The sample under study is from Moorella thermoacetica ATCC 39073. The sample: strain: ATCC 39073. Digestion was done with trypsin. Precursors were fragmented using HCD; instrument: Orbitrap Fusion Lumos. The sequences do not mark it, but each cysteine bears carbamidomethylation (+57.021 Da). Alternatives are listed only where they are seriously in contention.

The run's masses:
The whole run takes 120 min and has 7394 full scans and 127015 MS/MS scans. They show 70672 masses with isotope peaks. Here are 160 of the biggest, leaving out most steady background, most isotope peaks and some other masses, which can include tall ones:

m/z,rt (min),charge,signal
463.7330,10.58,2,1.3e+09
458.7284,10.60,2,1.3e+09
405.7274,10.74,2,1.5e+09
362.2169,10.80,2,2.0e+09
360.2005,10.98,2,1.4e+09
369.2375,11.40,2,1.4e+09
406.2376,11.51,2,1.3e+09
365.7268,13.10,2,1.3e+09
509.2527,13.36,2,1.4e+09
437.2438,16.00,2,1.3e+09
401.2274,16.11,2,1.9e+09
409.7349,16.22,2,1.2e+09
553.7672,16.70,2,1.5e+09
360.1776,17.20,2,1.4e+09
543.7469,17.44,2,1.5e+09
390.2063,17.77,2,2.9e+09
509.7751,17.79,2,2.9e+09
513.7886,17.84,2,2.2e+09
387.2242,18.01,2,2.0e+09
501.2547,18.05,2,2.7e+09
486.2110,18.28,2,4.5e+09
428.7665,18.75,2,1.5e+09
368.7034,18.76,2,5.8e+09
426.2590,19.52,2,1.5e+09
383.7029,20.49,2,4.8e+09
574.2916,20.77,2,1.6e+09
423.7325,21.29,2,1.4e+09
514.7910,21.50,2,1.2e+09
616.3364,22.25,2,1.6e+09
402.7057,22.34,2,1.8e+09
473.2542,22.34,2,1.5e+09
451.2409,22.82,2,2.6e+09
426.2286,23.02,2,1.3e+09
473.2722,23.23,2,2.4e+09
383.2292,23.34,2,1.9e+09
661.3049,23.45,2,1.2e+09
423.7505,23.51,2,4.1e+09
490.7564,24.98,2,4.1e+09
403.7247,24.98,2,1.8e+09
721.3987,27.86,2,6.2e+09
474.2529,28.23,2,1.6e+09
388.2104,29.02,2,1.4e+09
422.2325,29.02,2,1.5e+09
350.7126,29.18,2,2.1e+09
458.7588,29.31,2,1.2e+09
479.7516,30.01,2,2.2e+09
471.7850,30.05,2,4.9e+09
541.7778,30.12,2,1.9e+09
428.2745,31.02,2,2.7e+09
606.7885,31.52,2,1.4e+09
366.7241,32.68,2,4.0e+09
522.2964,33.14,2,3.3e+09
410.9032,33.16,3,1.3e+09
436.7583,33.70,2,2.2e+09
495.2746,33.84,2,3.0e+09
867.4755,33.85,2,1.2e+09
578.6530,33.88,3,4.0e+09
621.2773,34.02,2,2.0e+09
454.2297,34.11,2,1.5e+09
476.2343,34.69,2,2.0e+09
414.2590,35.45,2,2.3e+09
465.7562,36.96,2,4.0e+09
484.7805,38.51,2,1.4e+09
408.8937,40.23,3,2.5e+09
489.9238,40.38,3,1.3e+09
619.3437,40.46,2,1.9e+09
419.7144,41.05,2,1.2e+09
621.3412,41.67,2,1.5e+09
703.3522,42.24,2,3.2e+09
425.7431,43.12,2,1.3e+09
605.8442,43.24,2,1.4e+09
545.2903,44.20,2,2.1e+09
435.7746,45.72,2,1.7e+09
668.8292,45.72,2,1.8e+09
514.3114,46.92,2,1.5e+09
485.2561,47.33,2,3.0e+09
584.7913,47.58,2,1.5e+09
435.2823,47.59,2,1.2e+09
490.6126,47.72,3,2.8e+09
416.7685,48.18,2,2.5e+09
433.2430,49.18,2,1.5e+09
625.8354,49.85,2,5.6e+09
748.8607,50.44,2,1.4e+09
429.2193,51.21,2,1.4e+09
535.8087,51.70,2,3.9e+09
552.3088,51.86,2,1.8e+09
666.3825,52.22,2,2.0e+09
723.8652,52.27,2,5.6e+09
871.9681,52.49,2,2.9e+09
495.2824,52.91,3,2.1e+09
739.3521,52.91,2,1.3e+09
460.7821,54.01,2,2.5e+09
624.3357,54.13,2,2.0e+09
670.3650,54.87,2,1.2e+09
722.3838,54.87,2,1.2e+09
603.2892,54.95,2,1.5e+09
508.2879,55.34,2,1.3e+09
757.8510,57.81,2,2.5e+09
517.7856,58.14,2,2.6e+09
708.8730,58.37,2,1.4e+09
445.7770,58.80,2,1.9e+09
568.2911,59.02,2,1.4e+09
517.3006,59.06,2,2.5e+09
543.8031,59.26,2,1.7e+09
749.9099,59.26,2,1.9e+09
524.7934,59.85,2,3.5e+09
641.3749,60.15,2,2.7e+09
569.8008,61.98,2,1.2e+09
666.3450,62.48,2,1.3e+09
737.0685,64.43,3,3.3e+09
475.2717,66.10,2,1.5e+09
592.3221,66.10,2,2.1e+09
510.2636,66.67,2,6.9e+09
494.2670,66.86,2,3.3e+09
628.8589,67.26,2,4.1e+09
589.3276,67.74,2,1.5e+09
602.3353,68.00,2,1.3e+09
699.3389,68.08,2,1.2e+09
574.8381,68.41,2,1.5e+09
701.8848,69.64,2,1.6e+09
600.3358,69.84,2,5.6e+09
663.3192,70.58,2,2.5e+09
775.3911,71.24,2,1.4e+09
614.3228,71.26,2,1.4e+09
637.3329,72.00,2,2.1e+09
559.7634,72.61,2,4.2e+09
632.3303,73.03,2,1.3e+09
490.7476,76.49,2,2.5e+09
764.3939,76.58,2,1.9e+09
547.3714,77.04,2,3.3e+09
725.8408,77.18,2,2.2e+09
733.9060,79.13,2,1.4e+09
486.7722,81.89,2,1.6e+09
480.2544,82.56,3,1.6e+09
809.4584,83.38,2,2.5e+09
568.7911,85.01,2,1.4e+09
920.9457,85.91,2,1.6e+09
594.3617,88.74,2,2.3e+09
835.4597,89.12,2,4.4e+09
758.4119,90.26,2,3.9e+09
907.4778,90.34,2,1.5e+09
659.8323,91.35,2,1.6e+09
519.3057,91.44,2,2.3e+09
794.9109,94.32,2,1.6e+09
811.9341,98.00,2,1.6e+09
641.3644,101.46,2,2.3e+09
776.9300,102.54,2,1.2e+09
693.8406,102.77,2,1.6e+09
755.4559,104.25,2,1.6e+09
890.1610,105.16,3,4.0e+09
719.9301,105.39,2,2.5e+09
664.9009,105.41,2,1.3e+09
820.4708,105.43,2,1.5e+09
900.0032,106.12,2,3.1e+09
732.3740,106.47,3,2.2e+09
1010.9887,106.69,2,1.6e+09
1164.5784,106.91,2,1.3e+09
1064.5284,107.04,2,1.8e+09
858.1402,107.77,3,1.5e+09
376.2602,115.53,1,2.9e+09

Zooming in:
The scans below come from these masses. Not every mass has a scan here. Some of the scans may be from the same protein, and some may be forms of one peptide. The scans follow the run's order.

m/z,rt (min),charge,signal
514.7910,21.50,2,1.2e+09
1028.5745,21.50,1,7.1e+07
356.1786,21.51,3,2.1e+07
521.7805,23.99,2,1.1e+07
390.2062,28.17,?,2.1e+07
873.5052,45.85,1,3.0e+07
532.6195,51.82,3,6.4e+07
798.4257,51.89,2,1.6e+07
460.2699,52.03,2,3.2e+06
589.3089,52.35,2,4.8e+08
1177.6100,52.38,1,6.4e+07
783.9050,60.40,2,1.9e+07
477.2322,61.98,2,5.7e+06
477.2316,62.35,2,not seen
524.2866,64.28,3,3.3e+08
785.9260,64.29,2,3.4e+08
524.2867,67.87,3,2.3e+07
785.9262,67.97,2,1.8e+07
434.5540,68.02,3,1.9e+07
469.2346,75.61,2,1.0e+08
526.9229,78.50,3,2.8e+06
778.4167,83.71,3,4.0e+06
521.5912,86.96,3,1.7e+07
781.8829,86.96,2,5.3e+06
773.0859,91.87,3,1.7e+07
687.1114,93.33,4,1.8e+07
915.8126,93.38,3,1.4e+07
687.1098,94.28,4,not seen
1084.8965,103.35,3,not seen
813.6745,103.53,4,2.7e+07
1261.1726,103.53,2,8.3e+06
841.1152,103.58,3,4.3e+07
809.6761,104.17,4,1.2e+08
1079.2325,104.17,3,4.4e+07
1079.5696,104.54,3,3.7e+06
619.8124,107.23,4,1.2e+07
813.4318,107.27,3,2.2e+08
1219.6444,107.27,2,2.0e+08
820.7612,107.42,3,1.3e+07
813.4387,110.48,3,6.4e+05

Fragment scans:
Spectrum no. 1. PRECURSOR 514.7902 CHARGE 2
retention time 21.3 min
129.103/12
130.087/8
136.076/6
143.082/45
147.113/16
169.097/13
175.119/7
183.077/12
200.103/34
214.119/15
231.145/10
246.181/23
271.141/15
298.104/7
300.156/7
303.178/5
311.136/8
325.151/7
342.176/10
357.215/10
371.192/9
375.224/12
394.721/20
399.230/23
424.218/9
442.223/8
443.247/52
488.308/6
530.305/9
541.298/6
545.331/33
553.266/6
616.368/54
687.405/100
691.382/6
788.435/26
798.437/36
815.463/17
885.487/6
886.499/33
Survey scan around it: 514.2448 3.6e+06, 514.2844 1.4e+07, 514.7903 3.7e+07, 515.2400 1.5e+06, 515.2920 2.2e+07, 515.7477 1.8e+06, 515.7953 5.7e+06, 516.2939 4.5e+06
Fragment assignments:
ion	m/z
y1+	147.113
y2+	246.181
y3+	375.224
y4+	488.308
y5+	545.331
y6+	616.368
y7+	687.405
y8+	815.463
y9+	886.499
b2+	143.082
b3+	214.119
b4+	342.176
y1-H2O+	129.103
y1-NH3+	130.087
y3-H2O+	357.215
y8-NH3+	798.437
y8-H2O++	399.230
b4-NH3+	325.151
int AQ	200.103
int AAQ	271.141
int GLE	300.156
int AGLE	371.192
Top hit: AAAQAAGLEVK (99%)

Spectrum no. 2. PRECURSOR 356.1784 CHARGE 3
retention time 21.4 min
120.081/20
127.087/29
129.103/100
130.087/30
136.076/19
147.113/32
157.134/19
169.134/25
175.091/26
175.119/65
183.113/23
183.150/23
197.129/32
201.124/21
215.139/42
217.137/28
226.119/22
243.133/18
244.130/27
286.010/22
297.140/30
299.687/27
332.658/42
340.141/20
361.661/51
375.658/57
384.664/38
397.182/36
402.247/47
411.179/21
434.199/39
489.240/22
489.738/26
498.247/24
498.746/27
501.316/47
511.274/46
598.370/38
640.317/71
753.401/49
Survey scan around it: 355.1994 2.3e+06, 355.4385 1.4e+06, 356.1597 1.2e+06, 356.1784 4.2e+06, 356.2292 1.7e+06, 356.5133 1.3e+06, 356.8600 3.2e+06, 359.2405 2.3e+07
Fragment assignments:
ion	m/z
y1+	147.113
y10++	498.247
y1-H2O+	129.103
y1-NH3+	130.087
y10-H2O++	489.240
y10-NH3++	489.738
y10++ 13C	498.746
Top hit: AAAQAAGLEVK + a calcium ion in place of two protons (+37.947 Da) (site open) (40%); alternatively none of these (60%)

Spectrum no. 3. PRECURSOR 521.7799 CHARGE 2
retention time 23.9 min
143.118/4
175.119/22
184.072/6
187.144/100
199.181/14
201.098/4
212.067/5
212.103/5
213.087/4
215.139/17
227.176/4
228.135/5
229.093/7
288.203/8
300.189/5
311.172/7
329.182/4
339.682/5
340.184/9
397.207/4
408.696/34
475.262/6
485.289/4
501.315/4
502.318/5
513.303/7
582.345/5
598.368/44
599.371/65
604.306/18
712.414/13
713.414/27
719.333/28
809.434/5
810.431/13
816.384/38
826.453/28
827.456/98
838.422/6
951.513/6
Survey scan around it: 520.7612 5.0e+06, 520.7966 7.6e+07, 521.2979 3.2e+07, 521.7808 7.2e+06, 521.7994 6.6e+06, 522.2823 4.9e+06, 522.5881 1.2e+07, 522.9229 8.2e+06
Fragment assignments:
ion	m/z
y1+	175.119
y4+	475.262
y5+	604.306
y6+	719.333
y7+	816.384
y7++	408.696
b2+	227.176
a2+	199.181
Top hit: LLPDETQAR (99%)

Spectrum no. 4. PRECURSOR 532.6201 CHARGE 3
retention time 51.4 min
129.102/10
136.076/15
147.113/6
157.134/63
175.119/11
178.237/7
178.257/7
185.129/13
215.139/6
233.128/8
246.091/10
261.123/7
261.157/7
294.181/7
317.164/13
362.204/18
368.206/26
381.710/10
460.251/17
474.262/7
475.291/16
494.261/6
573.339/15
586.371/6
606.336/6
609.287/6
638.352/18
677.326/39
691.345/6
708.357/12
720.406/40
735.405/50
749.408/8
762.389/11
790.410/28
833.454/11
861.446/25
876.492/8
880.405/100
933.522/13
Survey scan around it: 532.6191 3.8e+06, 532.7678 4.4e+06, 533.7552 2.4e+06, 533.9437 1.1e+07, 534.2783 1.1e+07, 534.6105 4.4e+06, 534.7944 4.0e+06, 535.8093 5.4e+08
Fragment assignments:
ion	m/z
y1+	147.113
y3+	261.157
y4+	362.204
y5+	475.291
y6+	638.352
y7+	735.405
y7++	368.206
b5+	677.326
b6+	790.410
b7+	861.446
y1-H2O+	129.102
a7+	833.454
imm Y	136.076
Top hit: VYREEIAPYLTGGK (99%)

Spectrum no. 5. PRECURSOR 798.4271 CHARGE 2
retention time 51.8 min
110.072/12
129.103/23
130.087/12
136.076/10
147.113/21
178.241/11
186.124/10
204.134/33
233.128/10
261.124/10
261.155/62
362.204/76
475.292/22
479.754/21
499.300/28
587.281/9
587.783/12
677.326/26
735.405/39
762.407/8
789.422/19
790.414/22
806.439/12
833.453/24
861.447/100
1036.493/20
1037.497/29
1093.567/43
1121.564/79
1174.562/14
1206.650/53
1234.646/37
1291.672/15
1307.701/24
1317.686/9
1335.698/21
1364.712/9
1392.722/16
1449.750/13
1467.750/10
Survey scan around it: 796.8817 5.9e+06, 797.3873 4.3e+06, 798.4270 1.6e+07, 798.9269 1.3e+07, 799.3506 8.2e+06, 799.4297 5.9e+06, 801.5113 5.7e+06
The same neutral mass as scan 4, at another charge and at about the same time. Shared peaks include that scan's b5+, b6+, b7+, y1+, y3+, y4+, y5+ and y7+.
Fragment assignments:
ion	m/z
y1+	147.113
y2+	204.134
y3+	261.155
y4+	362.204
y5+	475.292
y7+	735.405
y8+	806.439
b5+	677.326
b6+	790.414
b7+	861.447
b8++	479.754
b9+	1121.564
b10+	1234.646
b11+	1335.698
b12+	1392.722
b13+	1449.750
y1-H2O+	129.103
y1-NH3+	130.087
y2-H2O+	186.124
b11-H2O+	1317.686
a7+	833.453
a9+	1093.567
a10+	1206.650
a11+	1307.701
precursor-H2O++	789.422
int PY-CO	233.128
int PY	261.124
imm Y	136.076
Top hit: VYREEIAPYLTGGK (99%)

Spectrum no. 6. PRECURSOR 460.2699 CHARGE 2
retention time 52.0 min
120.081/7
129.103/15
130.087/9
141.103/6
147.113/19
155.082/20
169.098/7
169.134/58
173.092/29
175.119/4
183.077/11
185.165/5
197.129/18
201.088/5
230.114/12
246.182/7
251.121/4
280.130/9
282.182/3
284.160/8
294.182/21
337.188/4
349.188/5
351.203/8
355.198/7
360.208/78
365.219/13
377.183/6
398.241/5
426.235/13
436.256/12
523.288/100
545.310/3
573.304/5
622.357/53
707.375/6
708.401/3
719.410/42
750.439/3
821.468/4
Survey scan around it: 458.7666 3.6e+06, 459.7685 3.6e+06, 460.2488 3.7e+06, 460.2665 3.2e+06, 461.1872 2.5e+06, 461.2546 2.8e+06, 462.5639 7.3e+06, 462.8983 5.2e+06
Fragment assignments: -
Top hit: unknown

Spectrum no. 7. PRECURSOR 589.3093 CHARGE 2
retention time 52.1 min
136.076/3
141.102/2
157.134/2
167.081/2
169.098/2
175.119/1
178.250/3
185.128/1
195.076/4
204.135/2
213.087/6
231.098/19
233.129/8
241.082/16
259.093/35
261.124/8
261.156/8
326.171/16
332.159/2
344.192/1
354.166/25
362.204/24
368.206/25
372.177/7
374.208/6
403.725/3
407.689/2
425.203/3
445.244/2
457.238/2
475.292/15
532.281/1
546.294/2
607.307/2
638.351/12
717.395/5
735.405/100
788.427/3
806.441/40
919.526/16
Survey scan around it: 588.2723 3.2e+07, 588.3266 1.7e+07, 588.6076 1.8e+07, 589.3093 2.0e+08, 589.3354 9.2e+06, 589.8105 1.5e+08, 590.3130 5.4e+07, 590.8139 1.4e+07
Against scan 4, the neutral mass is about 418.23 Da lighter. Recurring here: that scan's y3+, y4+, y5+, y6+, y7+ and y7++. Moved by the same mass: scan 4's b5+ to 259.093 (b2+ here), b6+ to 372.177 (b3+ here).
Fragment assignments:
ion	m/z
y2+	204.135
y3+	261.156
y4+	362.204
y5+	475.292
y6+	638.351
y7+	735.405
y7++	368.206
y8+	806.441
y8++	403.725
y9+	919.526
b2+	259.093
b3+	372.177
y4-H2O+	344.192
y7-H2O+	717.395
y8-H2O+	788.427
b2-H2O+	241.082
b3-H2O+	354.166
b4-H2O+	425.203
a2+	231.098
int AP-CO	141.102
int IA-CO	157.134
int AP	169.098
int IA	185.128
int PY-CO	233.129
int PY	261.124
int APY	332.159
int PYL	374.208
int IAPY	445.244
int PYLTG	532.281
imm Y	136.076
Top hit: EEIAPYLTGGK (99%)

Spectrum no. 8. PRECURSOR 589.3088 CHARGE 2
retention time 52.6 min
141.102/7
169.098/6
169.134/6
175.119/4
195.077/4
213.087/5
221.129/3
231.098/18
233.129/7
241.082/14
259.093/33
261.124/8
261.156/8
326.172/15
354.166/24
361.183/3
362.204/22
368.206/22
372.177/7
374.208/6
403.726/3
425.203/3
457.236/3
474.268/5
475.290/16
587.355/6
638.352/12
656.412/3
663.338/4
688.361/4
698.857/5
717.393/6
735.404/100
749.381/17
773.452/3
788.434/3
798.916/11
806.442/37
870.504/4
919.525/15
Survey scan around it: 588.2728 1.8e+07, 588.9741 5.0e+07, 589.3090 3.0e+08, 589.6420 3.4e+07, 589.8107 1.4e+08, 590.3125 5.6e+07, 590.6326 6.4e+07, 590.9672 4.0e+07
Same precursor as scan 7 and at about the same time. Shared peaks include that scan's y4+, y5+, y6+, y7+, y7++, y8+, y8++ and y9+.
Fragment assignments:
ion	m/z
y3+	261.156
y4+	362.204
y5+	475.290
y6+	638.352
y7+	735.404
y7++	368.206
y8+	806.442
y8++	403.726
y9+	919.525
b2+	259.093
b3+	372.177
y7-H2O+	717.393
y8-H2O+	788.434
b2-H2O+	241.082
b3-H2O+	354.166
b4-H2O+	425.203
a2+	231.098
int AP-CO	141.102
int AP	169.098
int PY-CO	233.129
int PY	261.124
int PYL	374.208
Top hit: EEIAPYLTGGK (99%)

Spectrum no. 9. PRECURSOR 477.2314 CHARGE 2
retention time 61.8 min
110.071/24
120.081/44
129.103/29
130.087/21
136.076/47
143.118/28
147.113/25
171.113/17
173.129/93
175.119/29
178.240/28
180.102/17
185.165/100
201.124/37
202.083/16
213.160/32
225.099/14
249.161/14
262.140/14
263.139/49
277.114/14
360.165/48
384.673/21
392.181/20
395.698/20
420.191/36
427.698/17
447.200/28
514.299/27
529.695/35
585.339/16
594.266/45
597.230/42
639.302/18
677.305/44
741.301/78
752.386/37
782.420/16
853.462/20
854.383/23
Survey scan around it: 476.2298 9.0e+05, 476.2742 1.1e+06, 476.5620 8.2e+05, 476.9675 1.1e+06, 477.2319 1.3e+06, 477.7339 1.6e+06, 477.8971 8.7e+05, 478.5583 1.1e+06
Fragment assignments:
ion	m/z
y3+	360.165
y4+	447.200
y5+	594.266
y6+	741.301
y7+	854.383
y7++	427.698
b2+	213.160
y6-CH4SO+	677.305
y7-CH4SO++	395.698
a2+	185.165
imm H	110.071
imm F	120.081
Top hit: VLM[+15.9949]FSHGF (99%)

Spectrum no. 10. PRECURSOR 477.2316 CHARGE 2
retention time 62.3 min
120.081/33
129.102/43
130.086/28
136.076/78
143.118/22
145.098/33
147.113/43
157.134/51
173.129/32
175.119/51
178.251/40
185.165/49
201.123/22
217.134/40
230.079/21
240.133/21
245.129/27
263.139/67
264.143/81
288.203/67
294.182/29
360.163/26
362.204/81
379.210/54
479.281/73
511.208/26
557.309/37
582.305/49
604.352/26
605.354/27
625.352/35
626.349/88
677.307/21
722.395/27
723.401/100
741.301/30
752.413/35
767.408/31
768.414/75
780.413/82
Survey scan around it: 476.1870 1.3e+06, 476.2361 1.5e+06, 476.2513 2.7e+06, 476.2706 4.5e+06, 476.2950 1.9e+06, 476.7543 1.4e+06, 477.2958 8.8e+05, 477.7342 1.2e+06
Fragment assignments:
ion	m/z
y3+	360.163
y6+	741.301
y6-CH4SO+	677.307
a2+	185.165
imm F	120.081
Top hit: VLM[+15.9949]FSHGF (40%); alternatively none of these (60%)

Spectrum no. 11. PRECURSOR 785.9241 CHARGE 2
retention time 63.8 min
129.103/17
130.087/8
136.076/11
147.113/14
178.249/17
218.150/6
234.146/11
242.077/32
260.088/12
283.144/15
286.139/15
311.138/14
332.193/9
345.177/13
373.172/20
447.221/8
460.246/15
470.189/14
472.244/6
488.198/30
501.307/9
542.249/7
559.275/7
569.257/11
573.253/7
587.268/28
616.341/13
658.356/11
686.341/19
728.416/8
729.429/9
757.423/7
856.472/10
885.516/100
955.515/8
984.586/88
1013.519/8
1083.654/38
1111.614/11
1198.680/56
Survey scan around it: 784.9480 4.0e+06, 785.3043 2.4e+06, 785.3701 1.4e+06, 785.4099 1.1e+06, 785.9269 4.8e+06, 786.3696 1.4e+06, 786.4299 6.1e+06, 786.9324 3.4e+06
Fragment assignments:
ion	m/z
y1+	147.113
y2+	234.146
y4+	460.246
y5+	616.341
y6+	729.429
y8+	885.516
y9+	984.586
y10+	1083.654
y11+	1198.680
y14++	728.416
b3+	260.088
b4+	373.172
b5+	488.198
b6+	587.268
b7+	686.341
b10+	955.515
b11+	1111.614
y1-H2O+	129.103
y1-NH3+	130.087
y3-H2O+	345.177
b3-H2O+	242.077
b5-H2O+	470.189
b6-H2O+	569.257
a6+	559.275
int GLD	286.139
Top hit: DSGLDVVVGLRPESK (99%)

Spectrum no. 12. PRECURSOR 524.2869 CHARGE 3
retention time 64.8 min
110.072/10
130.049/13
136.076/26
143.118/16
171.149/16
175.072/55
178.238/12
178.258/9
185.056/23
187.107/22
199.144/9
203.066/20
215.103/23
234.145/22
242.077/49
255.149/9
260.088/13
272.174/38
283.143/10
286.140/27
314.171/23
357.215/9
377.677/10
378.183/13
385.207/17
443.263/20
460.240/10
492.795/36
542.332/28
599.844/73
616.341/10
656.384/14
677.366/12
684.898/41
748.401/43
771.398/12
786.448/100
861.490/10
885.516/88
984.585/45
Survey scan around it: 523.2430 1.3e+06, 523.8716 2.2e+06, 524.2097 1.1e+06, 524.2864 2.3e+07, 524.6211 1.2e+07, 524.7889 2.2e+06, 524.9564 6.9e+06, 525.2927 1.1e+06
The same neutral mass as scan 11, in a different charge state. Recurring here: scan 11's b3+, y2+, y4+, y5+, y8+ and y9+.
Fragment assignments:
ion	m/z
y2+	234.145
y4+	460.240
y5+	616.341
y7+	786.448
y8+	885.516
y8++	443.263
y9+	984.585
y9++	492.795
y10++	542.332
y11++	599.844
y12++	656.384
y13++	684.898
b2+	203.066
b3+	260.088
b2-H2O+	185.056
b3-H2O+	242.077
a2+	175.072
int VV-CO	171.149
int DV-CO	187.107
int VV	199.144
int DV	215.103
int GLD	286.140
int DVV	314.171
int GLDV	385.207
Top hit: DSGLDVVVGLRPESK (99%)

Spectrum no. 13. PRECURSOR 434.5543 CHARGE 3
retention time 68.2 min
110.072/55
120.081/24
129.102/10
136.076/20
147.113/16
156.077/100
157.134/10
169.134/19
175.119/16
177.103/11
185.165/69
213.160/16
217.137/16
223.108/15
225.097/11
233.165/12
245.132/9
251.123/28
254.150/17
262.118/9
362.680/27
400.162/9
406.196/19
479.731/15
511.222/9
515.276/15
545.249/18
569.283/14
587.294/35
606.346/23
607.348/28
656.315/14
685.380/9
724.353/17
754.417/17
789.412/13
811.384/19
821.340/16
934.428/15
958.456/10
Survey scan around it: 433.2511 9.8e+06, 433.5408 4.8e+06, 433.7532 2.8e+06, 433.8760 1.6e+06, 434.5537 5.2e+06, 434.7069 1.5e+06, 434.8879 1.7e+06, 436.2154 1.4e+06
Fragment assignments:
ion	m/z
y1+	156.077
y5+	587.294
y6+	724.353
y6++	362.680
y7+	811.384
y7++	406.196
y8+	958.456
y8++	479.731
y9++	545.249
b2+	213.160
a2+	185.165
int LM-CO	217.137
int SH	225.097
int LM	245.132
int FN	262.118
imm H	110.072
imm F	120.081
Top hit: VLMFSHGFNIH (99%)

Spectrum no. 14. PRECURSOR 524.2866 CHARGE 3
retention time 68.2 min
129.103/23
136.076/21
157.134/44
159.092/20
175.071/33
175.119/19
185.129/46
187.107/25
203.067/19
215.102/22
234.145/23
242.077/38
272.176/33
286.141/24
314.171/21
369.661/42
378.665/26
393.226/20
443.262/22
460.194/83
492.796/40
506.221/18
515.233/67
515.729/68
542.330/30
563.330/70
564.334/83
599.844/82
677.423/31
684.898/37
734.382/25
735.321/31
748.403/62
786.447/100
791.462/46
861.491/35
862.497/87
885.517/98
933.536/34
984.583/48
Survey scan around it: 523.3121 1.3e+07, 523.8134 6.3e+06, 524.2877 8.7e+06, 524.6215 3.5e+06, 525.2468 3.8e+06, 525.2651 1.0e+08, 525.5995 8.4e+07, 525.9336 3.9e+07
Same precursor as scan 12, but 3 min later. The peaks in common include scan 12's y7+, y8+, y8++, y9+, y9++, y10++, y11++ and y13++.
Fragment assignments:
ion	m/z
y2+	234.145
y7+	786.447
y8+	885.517
y8++	443.262
y9+	984.583
y9++	492.796
y10++	542.330
y11++	599.844
y13++	684.898
b2+	203.067
y1-H2O+	129.103
b3-H2O+	242.077
a2+	175.071
int GLD	286.141
int DVV	314.171
Top hit: DSGLDVVVGLRPESK (99%)

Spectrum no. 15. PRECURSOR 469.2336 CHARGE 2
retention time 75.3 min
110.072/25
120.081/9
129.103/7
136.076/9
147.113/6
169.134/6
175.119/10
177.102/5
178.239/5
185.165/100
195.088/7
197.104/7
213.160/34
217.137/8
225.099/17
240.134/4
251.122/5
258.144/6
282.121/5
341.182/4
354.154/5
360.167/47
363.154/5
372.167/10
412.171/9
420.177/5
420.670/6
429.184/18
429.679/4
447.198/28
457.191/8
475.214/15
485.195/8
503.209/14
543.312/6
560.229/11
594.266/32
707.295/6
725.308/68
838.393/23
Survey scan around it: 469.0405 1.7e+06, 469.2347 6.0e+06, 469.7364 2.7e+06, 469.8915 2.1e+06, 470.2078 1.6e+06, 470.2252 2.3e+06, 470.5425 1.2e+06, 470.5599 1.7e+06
Relative to scan 9, this peptide measures about 16.00 Da lighter. Shared peaks include that scan's b2+, y3+, y4+ and y5+. Shifted by that mass: scan 9's y6+ to 725.308, y7+ to 838.393.
Fragment assignments:
ion	m/z
y3+	360.167
y4+	447.198
y5+	594.266
y6+	725.308
y6++	363.154
y7+	838.393
b2+	213.160
y4-H2O+	429.184
y6-H2O+	707.295
y6-H2O++	354.154
a2+	185.165
int HG	195.088
int SH-CO	197.104
int SH	225.099
int SHG	282.121
int FSH	372.167
int MFSH	503.209
imm H	110.072
imm F	120.081
Top hit: VLMFSHGF (99%)

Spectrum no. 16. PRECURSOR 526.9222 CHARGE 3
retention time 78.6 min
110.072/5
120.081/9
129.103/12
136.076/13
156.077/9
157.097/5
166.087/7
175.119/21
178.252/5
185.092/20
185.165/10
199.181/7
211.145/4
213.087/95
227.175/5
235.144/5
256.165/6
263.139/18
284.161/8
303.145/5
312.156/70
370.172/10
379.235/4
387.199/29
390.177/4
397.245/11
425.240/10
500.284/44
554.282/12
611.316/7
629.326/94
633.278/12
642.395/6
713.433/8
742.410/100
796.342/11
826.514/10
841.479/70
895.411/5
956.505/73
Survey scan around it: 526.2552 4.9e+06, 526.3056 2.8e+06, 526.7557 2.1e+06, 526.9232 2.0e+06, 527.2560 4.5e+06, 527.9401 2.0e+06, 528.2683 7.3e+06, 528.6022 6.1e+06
Fragment assignments:
ion	m/z
a2+	185.165
imm H	110.072
imm F	120.081
Top hit: VLM[+15.9949]FSHGFNIHFN (55%); alternatively none of these (45%)

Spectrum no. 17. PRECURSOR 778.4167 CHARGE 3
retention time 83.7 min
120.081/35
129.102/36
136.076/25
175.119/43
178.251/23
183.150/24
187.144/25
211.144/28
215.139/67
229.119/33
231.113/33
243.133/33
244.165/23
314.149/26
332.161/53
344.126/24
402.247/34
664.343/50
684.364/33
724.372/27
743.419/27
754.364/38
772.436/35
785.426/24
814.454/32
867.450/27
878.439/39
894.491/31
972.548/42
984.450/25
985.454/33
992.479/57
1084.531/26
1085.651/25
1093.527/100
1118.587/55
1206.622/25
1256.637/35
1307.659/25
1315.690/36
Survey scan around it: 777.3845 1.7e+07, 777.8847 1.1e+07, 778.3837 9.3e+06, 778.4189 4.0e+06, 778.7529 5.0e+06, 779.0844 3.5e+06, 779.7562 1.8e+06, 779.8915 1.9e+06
Fragment assignments:
ion	m/z
y2+	244.165
y13++	684.364
b6+	754.364
b7+	867.450
y1-H2O+	129.102
imm F	120.081
Top hit: NIHFNQIVPPADVDVIM[+15.9949]VAPK (60%); alternatively none of these (40%)

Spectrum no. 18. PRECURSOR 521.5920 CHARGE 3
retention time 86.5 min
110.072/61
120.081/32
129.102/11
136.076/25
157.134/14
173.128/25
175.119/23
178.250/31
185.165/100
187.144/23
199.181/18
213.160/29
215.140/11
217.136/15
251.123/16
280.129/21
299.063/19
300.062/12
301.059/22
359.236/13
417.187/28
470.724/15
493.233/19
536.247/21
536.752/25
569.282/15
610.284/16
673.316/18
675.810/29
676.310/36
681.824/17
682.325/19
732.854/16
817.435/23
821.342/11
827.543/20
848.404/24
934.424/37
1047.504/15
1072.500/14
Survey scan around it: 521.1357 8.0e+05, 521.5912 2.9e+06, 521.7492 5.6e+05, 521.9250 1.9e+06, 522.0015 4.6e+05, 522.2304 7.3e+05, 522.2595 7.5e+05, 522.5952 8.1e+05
Compared with scan 13, the neutral mass is about 261.11 Da heavier. Shared peaks include scan 13's b2+. Shifted by that mass, divided by the ion's charge: scan 13's y1+ to 417.187 (y3+ here), y5+ to 848.404 (y7+ here), y6++ to 493.233 (y8++ here), y7+ to 1072.500 (y9+ here), y7++ to 536.752 (y9++ here).
Fragment assignments:
ion	m/z
y2+	280.129
y3+	417.187
y7+	848.404
y8++	493.233
y9+	1072.500
y9++	536.752
y10++	610.284
y11++	675.810
b2+	213.160
a2+	185.165
imm H	110.072
imm F	120.081
y11++ 13C	676.310
Top hit: VLMFSHGFNIHFN (99%)

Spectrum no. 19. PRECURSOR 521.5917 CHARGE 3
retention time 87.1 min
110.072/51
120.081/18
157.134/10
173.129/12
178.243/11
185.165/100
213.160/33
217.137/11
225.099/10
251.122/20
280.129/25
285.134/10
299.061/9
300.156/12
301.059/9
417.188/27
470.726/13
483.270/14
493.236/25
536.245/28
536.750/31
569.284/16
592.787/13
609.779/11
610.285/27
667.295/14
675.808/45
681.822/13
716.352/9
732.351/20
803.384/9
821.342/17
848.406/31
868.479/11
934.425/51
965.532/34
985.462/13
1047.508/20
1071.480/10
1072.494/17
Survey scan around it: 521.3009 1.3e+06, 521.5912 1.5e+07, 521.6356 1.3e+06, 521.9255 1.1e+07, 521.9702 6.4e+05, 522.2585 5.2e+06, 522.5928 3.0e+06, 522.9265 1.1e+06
The same precursor as scan 18. The peaks in common include scan 18's y2+, y3+, y7+, y8++, y9+, y9++, y10++ and y11++.
Fragment assignments:
ion	m/z
y2+	280.129
y3+	417.188
y7+	848.406
y8+	985.462
y8++	493.236
y9+	1072.494
y9++	536.750
y10++	610.285
y11++	675.808
y12++	732.351
b2+	213.160
y11-NH3++	667.295
a2+	185.165
int SH	225.099
int HF	285.134
imm H	110.072
imm F	120.081
Top hit: VLMFSHGFNIHFN (99%)

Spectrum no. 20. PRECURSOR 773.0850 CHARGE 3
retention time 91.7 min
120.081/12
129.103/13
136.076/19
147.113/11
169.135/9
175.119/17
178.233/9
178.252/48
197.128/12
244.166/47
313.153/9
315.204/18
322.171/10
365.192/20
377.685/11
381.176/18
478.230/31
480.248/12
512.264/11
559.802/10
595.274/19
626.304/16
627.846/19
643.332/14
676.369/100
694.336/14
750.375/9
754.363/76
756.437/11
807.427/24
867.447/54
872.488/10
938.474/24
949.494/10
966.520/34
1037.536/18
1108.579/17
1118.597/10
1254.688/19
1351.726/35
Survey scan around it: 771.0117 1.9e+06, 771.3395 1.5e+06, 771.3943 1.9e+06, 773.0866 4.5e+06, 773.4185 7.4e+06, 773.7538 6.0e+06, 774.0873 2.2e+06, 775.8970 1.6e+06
Fragment assignments:
ion	m/z
y1+	147.113
y2+	244.166
y3+	315.204
y8+	872.488
y12+	1254.688
y12++	627.846
y13+	1351.726
y13++	676.369
b3+	365.192
b4+	512.264
b5+	626.304
b6+	754.363
b6++	377.685
b7+	867.447
b8+	966.520
b19++	1037.536
y1-H2O+	129.103
b8-NH3+	949.494
int VP-CO	169.135
int VP	197.128
int PPAD	381.176
int PPADV	480.248
int PPADVD	595.274
imm F	120.081
Top hit: NIHFNQIVPPADVDVIMVAPK (99%)

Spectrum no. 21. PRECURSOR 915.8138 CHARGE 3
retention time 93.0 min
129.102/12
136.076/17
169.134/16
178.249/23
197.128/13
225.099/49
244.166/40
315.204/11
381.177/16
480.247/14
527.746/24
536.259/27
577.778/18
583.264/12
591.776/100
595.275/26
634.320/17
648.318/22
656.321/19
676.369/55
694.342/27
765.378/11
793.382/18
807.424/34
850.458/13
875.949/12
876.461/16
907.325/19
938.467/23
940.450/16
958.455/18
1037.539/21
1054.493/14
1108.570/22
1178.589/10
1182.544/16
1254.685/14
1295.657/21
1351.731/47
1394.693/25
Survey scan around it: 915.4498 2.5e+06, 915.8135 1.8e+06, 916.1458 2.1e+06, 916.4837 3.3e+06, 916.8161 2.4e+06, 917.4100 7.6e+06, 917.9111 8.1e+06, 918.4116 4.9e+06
Relative to scan 20, the neutral mass is about 428.19 Da heavier. Recurring here: scan 20's y2+, y3+, y12+, y13+ and y13++. Moved by the same mass, divided by the ion's charge: scan 20's b3+ to 793.382 (b7+ here), b4+ to 940.450 (b8+ here), b5+ to 1054.493 (b9+ here), b6+ to 1182.544 (b10+ here), b6++ to 591.776 (b10++ here).
Fragment assignments:
ion	m/z
y2+	244.166
y3+	315.204
y12+	1254.685
y13+	1351.731
y13++	676.369
b2+	225.099
b6+	656.321
b7+	793.382
b8+	940.450
b9+	1054.493
b9++	527.746
b10+	1182.544
b10++	591.776
b11++	648.318
b12+	1394.693
y1-H2O+	129.102
b10-NH3++	583.264
a7+	765.378
int VP-CO	169.134
int VP	197.128
int PPAD	381.177
int PPADV	480.247
int PPADVD	595.275
Top hit: SHGFNIHFNQIVPPADVDVIMVAPK (90%)

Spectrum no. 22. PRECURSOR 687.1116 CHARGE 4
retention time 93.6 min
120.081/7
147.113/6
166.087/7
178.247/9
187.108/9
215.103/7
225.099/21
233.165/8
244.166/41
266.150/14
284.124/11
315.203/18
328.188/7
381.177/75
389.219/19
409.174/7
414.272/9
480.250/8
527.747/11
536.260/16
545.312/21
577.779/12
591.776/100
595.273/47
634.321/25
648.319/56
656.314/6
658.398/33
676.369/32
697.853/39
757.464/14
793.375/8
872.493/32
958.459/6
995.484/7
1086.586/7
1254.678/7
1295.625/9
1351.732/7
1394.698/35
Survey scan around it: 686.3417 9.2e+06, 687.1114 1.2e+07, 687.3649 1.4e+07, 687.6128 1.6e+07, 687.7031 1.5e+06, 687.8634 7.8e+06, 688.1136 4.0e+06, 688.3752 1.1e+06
The same neutral mass as scan 21, in a different charge state. The peaks in common include scan 21's b10++, b11++, b12+, y2+, y3+, y12+, y13+ and y13++.
Fragment assignments:
ion	m/z
y1+	147.113
y2+	244.166
y3+	315.203
y4+	414.272
y5+	545.312
y6+	658.398
y7+	757.464
y8+	872.493
y10+	1086.586
y12+	1254.678
y13+	1351.732
y13++	676.369
b2+	225.099
b6+	656.314
b7+	793.375
b9++	527.747
b10++	591.776
b11+	1295.625
b11++	648.319
b12+	1394.698
b12++	697.853
int DV-CO	187.108
int DV	215.103
int PPA	266.150
int PAD	284.124
int DVI	328.188
int PPAD	381.177
int PPADVD	595.273
imm F	120.081
Top hit: SHGFNIHFNQIVPPADVDVIMVAPK (99%)

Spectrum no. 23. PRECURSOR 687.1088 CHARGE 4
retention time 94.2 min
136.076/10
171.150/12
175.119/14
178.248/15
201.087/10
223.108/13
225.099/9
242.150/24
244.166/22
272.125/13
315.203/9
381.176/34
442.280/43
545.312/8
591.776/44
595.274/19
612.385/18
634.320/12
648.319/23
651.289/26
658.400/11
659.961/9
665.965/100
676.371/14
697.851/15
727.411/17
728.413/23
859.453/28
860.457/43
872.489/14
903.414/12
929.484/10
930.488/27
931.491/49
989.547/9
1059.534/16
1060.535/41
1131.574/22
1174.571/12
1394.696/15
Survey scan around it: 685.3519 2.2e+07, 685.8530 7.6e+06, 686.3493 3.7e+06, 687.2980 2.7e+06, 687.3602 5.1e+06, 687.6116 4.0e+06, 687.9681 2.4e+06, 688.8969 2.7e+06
The same precursor as scan 22. The peaks in common include scan 22's b12+, b12++, y2+, y3+, y5+, y6+, y8+ and y13++.
Fragment assignments:
ion	m/z
y2+	244.166
y3+	315.203
y5+	545.312
y6+	658.400
y8+	872.489
y13++	676.371
b2+	225.099
b10++	591.776
b11++	648.319
b12+	1394.696
b12++	697.851
int PPAD	381.176
int PPADVD	595.274
Top hit: SHGFNIHFNQIVPPADVDVIMVAPK (90%)

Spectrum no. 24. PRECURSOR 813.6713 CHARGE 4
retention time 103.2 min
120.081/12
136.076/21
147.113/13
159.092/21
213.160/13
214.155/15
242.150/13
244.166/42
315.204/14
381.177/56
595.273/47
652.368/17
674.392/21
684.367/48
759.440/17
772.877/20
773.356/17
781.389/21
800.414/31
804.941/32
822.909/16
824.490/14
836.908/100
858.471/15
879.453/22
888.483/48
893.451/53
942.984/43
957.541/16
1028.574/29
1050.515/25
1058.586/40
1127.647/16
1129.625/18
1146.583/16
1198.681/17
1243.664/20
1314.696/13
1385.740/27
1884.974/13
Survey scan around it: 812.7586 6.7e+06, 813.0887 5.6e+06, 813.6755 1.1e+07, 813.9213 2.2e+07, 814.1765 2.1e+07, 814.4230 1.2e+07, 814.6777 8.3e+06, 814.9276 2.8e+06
Relative to scan 22, this peptide measures about 506.24 Da heavier. The peaks in common include that scan's y1+, y2+ and y3+.
Fragment assignments:
ion	m/z
y1+	147.113
y2+	244.166
y3+	315.204
y6+	674.392
y8+	888.483
y13++	684.367
b2+	213.160
b10+	1146.583
b13++	772.877
b14++	836.908
b15++	893.451
b16+	1884.974
b16++	942.984
y8-CH4SO+	824.490
y13-CH4SO++	652.368
int PPAD	381.177
int PPADVD	595.273
imm F	120.081
Top hit: VLMFSHGFNIHFNQIVPPADVDVIM[+15.9949]VAPK (90%)
Probable co-eluting peptide: QIAANAGLEGSVIVER, charge 2, m/z 813.95; its peaks: b2+ 242.150, y7+ 759.440, y10+ 1058.586, y11+ 1129.625, y12+ 1243.664, y13+ 1314.696, y14+ 1385.740

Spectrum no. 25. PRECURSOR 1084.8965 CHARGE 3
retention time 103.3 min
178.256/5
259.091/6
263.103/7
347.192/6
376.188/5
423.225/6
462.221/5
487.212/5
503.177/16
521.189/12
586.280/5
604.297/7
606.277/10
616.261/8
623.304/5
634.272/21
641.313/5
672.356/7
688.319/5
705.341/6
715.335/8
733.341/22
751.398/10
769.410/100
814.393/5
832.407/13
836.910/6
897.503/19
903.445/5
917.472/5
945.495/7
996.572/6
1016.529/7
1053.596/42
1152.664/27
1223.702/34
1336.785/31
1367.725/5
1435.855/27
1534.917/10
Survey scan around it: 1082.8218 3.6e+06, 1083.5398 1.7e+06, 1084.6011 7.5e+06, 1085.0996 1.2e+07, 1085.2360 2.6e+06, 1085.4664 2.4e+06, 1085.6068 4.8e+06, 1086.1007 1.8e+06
Fragment assignments:
ion	m/z
y13+	1367.725
b14++	836.910
Top hit: VLMFSHGFNIHFNQIVPPADVDVIM[+15.9949]VAPK via the M+1 peak (35%); alternatively none of these (65%)

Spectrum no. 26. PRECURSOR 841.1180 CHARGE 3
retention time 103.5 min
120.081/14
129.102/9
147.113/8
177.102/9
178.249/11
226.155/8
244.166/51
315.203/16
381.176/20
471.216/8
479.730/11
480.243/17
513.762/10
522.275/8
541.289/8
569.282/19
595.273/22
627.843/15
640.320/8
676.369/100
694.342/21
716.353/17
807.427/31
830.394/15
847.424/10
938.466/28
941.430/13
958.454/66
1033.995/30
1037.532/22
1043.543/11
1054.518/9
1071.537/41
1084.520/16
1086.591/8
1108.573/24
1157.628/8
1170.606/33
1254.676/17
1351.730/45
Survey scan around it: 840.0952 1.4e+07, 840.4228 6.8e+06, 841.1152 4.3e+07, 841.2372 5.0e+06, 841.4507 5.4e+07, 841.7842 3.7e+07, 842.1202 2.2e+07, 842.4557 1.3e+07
Against scan 20, the neutral mass is about 204.10 Da heavier. Shared peaks include that scan's y1+, y2+, y3+, y12+, y12++, y13+ and y13++. Moved by the same mass, divided by the ion's charge: that scan's b3+ to 569.282 (b5+ here), b4+ to 716.353 (b6+ here), b5+ to 830.394 (b7+ here), b6+ to 958.454 (b8+ here), b6++ to 479.730 (b8++ here).
Fragment assignments:
ion	m/z
y1+	147.113
y2+	244.166
y3+	315.203
y10+	1086.591
y11+	1157.628
y12+	1254.676
y12++	627.843
y13+	1351.730
y13++	676.369
b5+	569.282
b6+	716.353
b7+	830.394
b8+	958.454
b8++	479.730
b9+	1071.537
b10+	1170.606
y1-H2O+	129.102
y2-H2O+	226.155
b8-NH3+	941.430
b8-NH3++	471.216
a2+	177.102
a5+	541.289
a9+	1043.543
int PPAD	381.176
int PPADV	480.243
int PPADVD	595.273
imm F	120.081
Top hit: GFNIHFNQIVPPADVDVIMVAPK (99%)

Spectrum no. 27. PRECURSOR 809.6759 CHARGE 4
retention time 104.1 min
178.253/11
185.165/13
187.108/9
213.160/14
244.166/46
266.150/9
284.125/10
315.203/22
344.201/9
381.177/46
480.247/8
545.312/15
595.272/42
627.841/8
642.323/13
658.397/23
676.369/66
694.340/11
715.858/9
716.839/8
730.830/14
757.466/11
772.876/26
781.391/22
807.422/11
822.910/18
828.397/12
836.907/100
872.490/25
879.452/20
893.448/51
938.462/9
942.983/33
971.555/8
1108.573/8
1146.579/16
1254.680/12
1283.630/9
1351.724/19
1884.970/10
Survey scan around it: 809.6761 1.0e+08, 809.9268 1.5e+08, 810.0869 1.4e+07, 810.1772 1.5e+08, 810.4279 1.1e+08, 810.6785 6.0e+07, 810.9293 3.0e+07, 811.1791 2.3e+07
Relative to scan 24, the neutral mass is about 15.98 Da lighter. Shared peaks include scan 24's b10+, b13++, b14++, b15++, b16+, b16++, y2+ and y3+. Moved by the same mass, divided by the ion's charge: that scan's y6+ to 658.397, y8+ to 872.490, y13++ to 676.369.
Fragment assignments:
ion	m/z
y2+	244.166
y3+	315.203
y5+	545.312
y6+	658.397
y7+	757.466
y8+	872.490
y9+	971.555
y12+	1254.680
y12++	627.841
y13+	1351.724
y13++	676.369
b2+	213.160
b3+	344.201
b10+	1146.579
b11+	1283.630
b11++	642.323
b12++	715.858
b13++	772.876
b14++	836.907
b15++	893.448
b16+	1884.970
b16++	942.983
b14-NH3++	828.397
a2+	185.165
int PPA	266.150
int PAD	284.125
int PPAD	381.177
int PPADV	480.247
int PPADVD	595.272
Top hit: VLMFSHGFNIHFNQIVPPADVDVIMVAPK (99%)

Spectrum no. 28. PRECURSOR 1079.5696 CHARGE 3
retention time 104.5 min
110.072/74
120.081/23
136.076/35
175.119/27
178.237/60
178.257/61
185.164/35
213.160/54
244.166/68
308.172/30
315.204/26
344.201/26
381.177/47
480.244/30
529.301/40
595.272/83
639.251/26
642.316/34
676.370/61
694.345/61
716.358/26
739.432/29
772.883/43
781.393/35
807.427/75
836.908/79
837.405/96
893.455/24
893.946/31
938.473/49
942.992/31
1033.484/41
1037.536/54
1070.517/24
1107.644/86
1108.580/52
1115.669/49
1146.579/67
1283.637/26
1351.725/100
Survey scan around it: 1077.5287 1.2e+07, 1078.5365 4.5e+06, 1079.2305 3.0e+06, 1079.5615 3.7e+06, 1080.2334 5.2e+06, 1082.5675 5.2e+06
Fragment assignments:
ion	m/z
y2+	244.166
y3+	315.204
y13+	1351.725
y13++	676.370
b2+	213.160
b3+	344.201
b9+	1033.484
b10+	1146.579
b11+	1283.637
b11++	642.316
b13++	772.883
b14++	836.908
b15++	893.455
b16++	942.992
a2+	185.164
int PPAD	381.177
int PPADV	480.244
int PPADVD	595.272
imm H	110.072
imm F	120.081
b14++ 13C	837.405
Top hit: VLMFSHGFNIHFNQIVPPADVDVIMVAPK via the M+1 peak (90%)

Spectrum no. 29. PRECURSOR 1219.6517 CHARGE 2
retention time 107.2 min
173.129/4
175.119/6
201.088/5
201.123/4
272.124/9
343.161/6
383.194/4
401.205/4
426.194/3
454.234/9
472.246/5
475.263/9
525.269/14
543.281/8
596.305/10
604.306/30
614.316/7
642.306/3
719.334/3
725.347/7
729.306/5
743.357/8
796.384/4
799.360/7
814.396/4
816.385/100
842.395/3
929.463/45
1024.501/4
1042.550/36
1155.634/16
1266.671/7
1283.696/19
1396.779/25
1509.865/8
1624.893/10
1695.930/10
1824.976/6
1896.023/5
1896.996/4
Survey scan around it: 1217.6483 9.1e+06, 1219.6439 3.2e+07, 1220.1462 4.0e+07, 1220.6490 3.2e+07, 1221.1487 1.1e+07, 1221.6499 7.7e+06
Relative to scan 3, the neutral mass is about 1395.74 Da heavier. Shared peaks include scan 3's y1+, y4+, y5+, y6+ and y7+.
Fragment assignments:
ion	m/z
y1+	175.119
y4+	475.263
y5+	604.306
y6+	719.334
y7+	816.385
y8+	929.463
y9+	1042.550
y10+	1155.634
y11+	1283.696
y12+	1396.779
y13+	1509.865
y14+	1624.893
y15+	1695.930
y16+	1824.976
y17+	1896.023
b2+	201.123
b4+	401.205
b6+	543.281
b7+	614.316
b8+	743.357
b9+	814.396
y7-NH3+	799.360
y11-NH3+	1266.671
b4-H2O+	383.194
b5-H2O+	454.234
b6-H2O+	525.269
b7-H2O+	596.305
b8-H2O+	725.347
b9-H2O+	796.384
b11-H2O+	1024.501
a2+	173.129
int AE	201.088
int AEA	272.124
int AEAA	343.161
Top hit: TVAEAAAEADIIQILLPDETQAR (90%)

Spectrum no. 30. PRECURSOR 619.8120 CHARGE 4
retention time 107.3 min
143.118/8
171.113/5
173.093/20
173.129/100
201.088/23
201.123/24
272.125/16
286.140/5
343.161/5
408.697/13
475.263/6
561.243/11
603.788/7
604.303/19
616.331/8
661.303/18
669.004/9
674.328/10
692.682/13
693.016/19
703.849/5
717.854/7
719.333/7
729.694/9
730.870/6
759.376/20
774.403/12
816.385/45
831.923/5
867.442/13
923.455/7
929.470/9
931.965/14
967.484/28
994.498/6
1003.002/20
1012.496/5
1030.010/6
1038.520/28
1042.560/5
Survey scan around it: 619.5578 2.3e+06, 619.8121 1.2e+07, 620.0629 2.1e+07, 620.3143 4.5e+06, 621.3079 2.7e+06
Fragment assignments: -
Top hit: none found

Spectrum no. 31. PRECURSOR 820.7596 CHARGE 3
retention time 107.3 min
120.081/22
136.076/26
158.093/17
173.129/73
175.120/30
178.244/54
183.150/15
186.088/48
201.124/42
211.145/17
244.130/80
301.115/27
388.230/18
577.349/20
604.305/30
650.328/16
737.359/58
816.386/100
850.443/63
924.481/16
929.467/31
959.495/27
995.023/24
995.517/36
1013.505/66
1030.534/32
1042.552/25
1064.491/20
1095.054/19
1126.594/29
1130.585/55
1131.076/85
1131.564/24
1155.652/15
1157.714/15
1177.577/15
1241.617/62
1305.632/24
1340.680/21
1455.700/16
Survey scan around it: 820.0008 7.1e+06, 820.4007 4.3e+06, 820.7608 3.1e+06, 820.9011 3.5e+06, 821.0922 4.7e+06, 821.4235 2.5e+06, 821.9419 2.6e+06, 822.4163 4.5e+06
Compared with scan 29, the neutral mass is about 21.97 Da heavier. Recurring here: that scan's b2+, y1+, y5+, y7+, y8+, y9+ and y10+.
Fragment assignments:
ion	m/z
y1+	175.120
y5+	604.305
y7+	816.386
y8+	929.467
y9+	1042.552
y10+	1155.652
y17++	959.495
y18++	995.023
y19++	1030.534
y20++	1095.054
y21++	1130.585
b2+	201.124
b11+	1064.491
b12+	1177.577
b13+	1305.632
y1-NH3+	158.093
y15-H2O++	850.443
a2+	173.129
int LP-CO	183.150
int LP	211.145
y18++ 13C	995.517
Top hit: TVAEAAAEADIIQILLPDETQAR plus a sodium ion in place of a proton (+21.982 Da), site not determined (90%)

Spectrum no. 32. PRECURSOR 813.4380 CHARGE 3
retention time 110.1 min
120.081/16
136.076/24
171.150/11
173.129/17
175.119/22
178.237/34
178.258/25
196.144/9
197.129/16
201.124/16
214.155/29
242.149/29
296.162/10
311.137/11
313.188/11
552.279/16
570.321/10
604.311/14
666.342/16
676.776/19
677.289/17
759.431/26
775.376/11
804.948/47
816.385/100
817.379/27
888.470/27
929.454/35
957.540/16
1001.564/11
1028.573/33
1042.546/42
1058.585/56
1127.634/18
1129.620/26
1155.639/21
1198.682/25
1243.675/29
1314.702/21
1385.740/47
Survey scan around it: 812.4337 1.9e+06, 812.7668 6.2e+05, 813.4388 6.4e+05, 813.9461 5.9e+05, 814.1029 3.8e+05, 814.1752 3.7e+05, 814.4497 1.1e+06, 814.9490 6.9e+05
The same neutral mass as scan 29, at another charge, but 3 min later. The peaks in common include that scan's b2+, y1+, y5+, y7+, y9+ and y10+.
Fragment assignments:
ion	m/z
y1+	175.119
y5+	604.311
y7+	816.385
y9+	1042.546
y10+	1155.639
b2+	201.124
a2+	173.129
Top hit: TVAEAAAEADIIQILLPDETQAR (90%)
Probable co-eluting peptide: QIAANAGLEGSVIVER, charge 2, m/z 813.95; its peaks: b2+ 242.149, b3+ 313.188, y9+ 1001.564, y10+ 1058.585, y11+ 1129.620, y13+ 1314.702, y14+ 1385.740

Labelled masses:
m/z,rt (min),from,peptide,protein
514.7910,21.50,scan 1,AAAQAAGLEVK,ilvC
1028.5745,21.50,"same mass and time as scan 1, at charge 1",AAAQAAGLEVK,ilvC
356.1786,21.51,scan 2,AAAQAAGLEVK with a calcium ion in place of two protons (+37.947 Da); the site is not settled (only a guess),"ilvC, if the peptide is right"
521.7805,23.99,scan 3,LLPDETQAR,ilvC
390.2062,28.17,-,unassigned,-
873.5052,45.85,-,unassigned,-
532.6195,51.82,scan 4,VYREEIAPYLTGGK,ilvC
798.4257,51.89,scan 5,VYREEIAPYLTGGK,ilvC
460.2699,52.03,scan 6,unassigned,-
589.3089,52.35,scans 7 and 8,EEIAPYLTGGK,ilvC
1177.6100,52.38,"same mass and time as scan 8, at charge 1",EEIAPYLTGGK,ilvC
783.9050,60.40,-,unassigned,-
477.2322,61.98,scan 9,VLM[+15.9949]FSHGF,ilvC
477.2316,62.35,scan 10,VLM[+15.9949]FSHGF (only a guess),"ilvC, if the peptide is right"
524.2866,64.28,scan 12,DSGLDVVVGLRPESK,ilvC
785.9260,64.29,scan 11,DSGLDVVVGLRPESK,ilvC
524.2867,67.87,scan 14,DSGLDVVVGLRPESK,ilvC
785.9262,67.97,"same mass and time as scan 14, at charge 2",DSGLDVVVGLRPESK,ilvC
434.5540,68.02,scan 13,VLMFSHGFNIH,ilvC
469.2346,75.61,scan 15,VLMFSHGF,ilvC
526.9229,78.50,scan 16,VLM[+15.9949]FSHGFNIHFN (uncertain),"ilvC, if the peptide is right"
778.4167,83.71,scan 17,NIHFNQIVPPADVDVIM[+15.9949]VAPK (uncertain),"ilvC, if the peptide is right"
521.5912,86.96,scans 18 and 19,VLMFSHGFNIHFN,ilvC
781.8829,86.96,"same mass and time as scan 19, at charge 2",VLMFSHGFNIHFN,ilvC
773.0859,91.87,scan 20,NIHFNQIVPPADVDVIMVAPK,ilvC
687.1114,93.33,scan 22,SHGFNIHFNQIVPPADVDVIMVAPK,ilvC
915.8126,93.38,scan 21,SHGFNIHFNQIVPPADVDVIMVAPK,ilvC
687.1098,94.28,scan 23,SHGFNIHFNQIVPPADVDVIMVAPK,ilvC
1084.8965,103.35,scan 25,VLMFSHGFNIHFNQIVPPADVDVIM[+15.9949]VAPK via the M+1 peak (only a guess),"ilvC, if the peptide is right"
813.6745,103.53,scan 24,VLMFSHGFNIHFNQIVPPADVDVIM[+15.9949]VAPK,ilvC
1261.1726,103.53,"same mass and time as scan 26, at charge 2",GFNIHFNQIVPPADVDVIMVAPK,ilvC
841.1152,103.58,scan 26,GFNIHFNQIVPPADVDVIMVAPK,ilvC
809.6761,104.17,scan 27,VLMFSHGFNIHFNQIVPPADVDVIMVAPK,ilvC
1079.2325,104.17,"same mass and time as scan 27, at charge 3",VLMFSHGFNIHFNQIVPPADVDVIMVAPK,ilvC
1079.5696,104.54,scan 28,VLMFSHGFNIHFNQIVPPADVDVIMVAPK via the M+1 peak,ilvC
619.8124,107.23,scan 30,unassigned,-
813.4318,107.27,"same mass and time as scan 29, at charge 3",TVAEAAAEADIIQILLPDETQAR,ilvC
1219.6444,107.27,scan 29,TVAEAAAEADIIQILLPDETQAR,ilvC
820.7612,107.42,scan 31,TVAEAAAEADIIQILLPDETQAR with a sodium ion in place of a proton (+21.982 Da); the site is not settled,ilvC
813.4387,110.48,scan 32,TVAEAAAEADIIQILLPDETQAR,ilvC

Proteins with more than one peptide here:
- Scans 1, 3, 4, 5, 7, 8, 9, 11, 12, 13, 14, 15, 18, 19, 20, 21, 22, 23, 24, 26, 27, 28, 29, 31 and 32: 13 peptides of Ketol-acid reductoisomerase (NADP(+)) (ilvC, Q2RIS6). These scans cover residues 38-52 and 55-131 of its 330 residues. Scans 2, 10, 16, 17 and 25 may belong here too.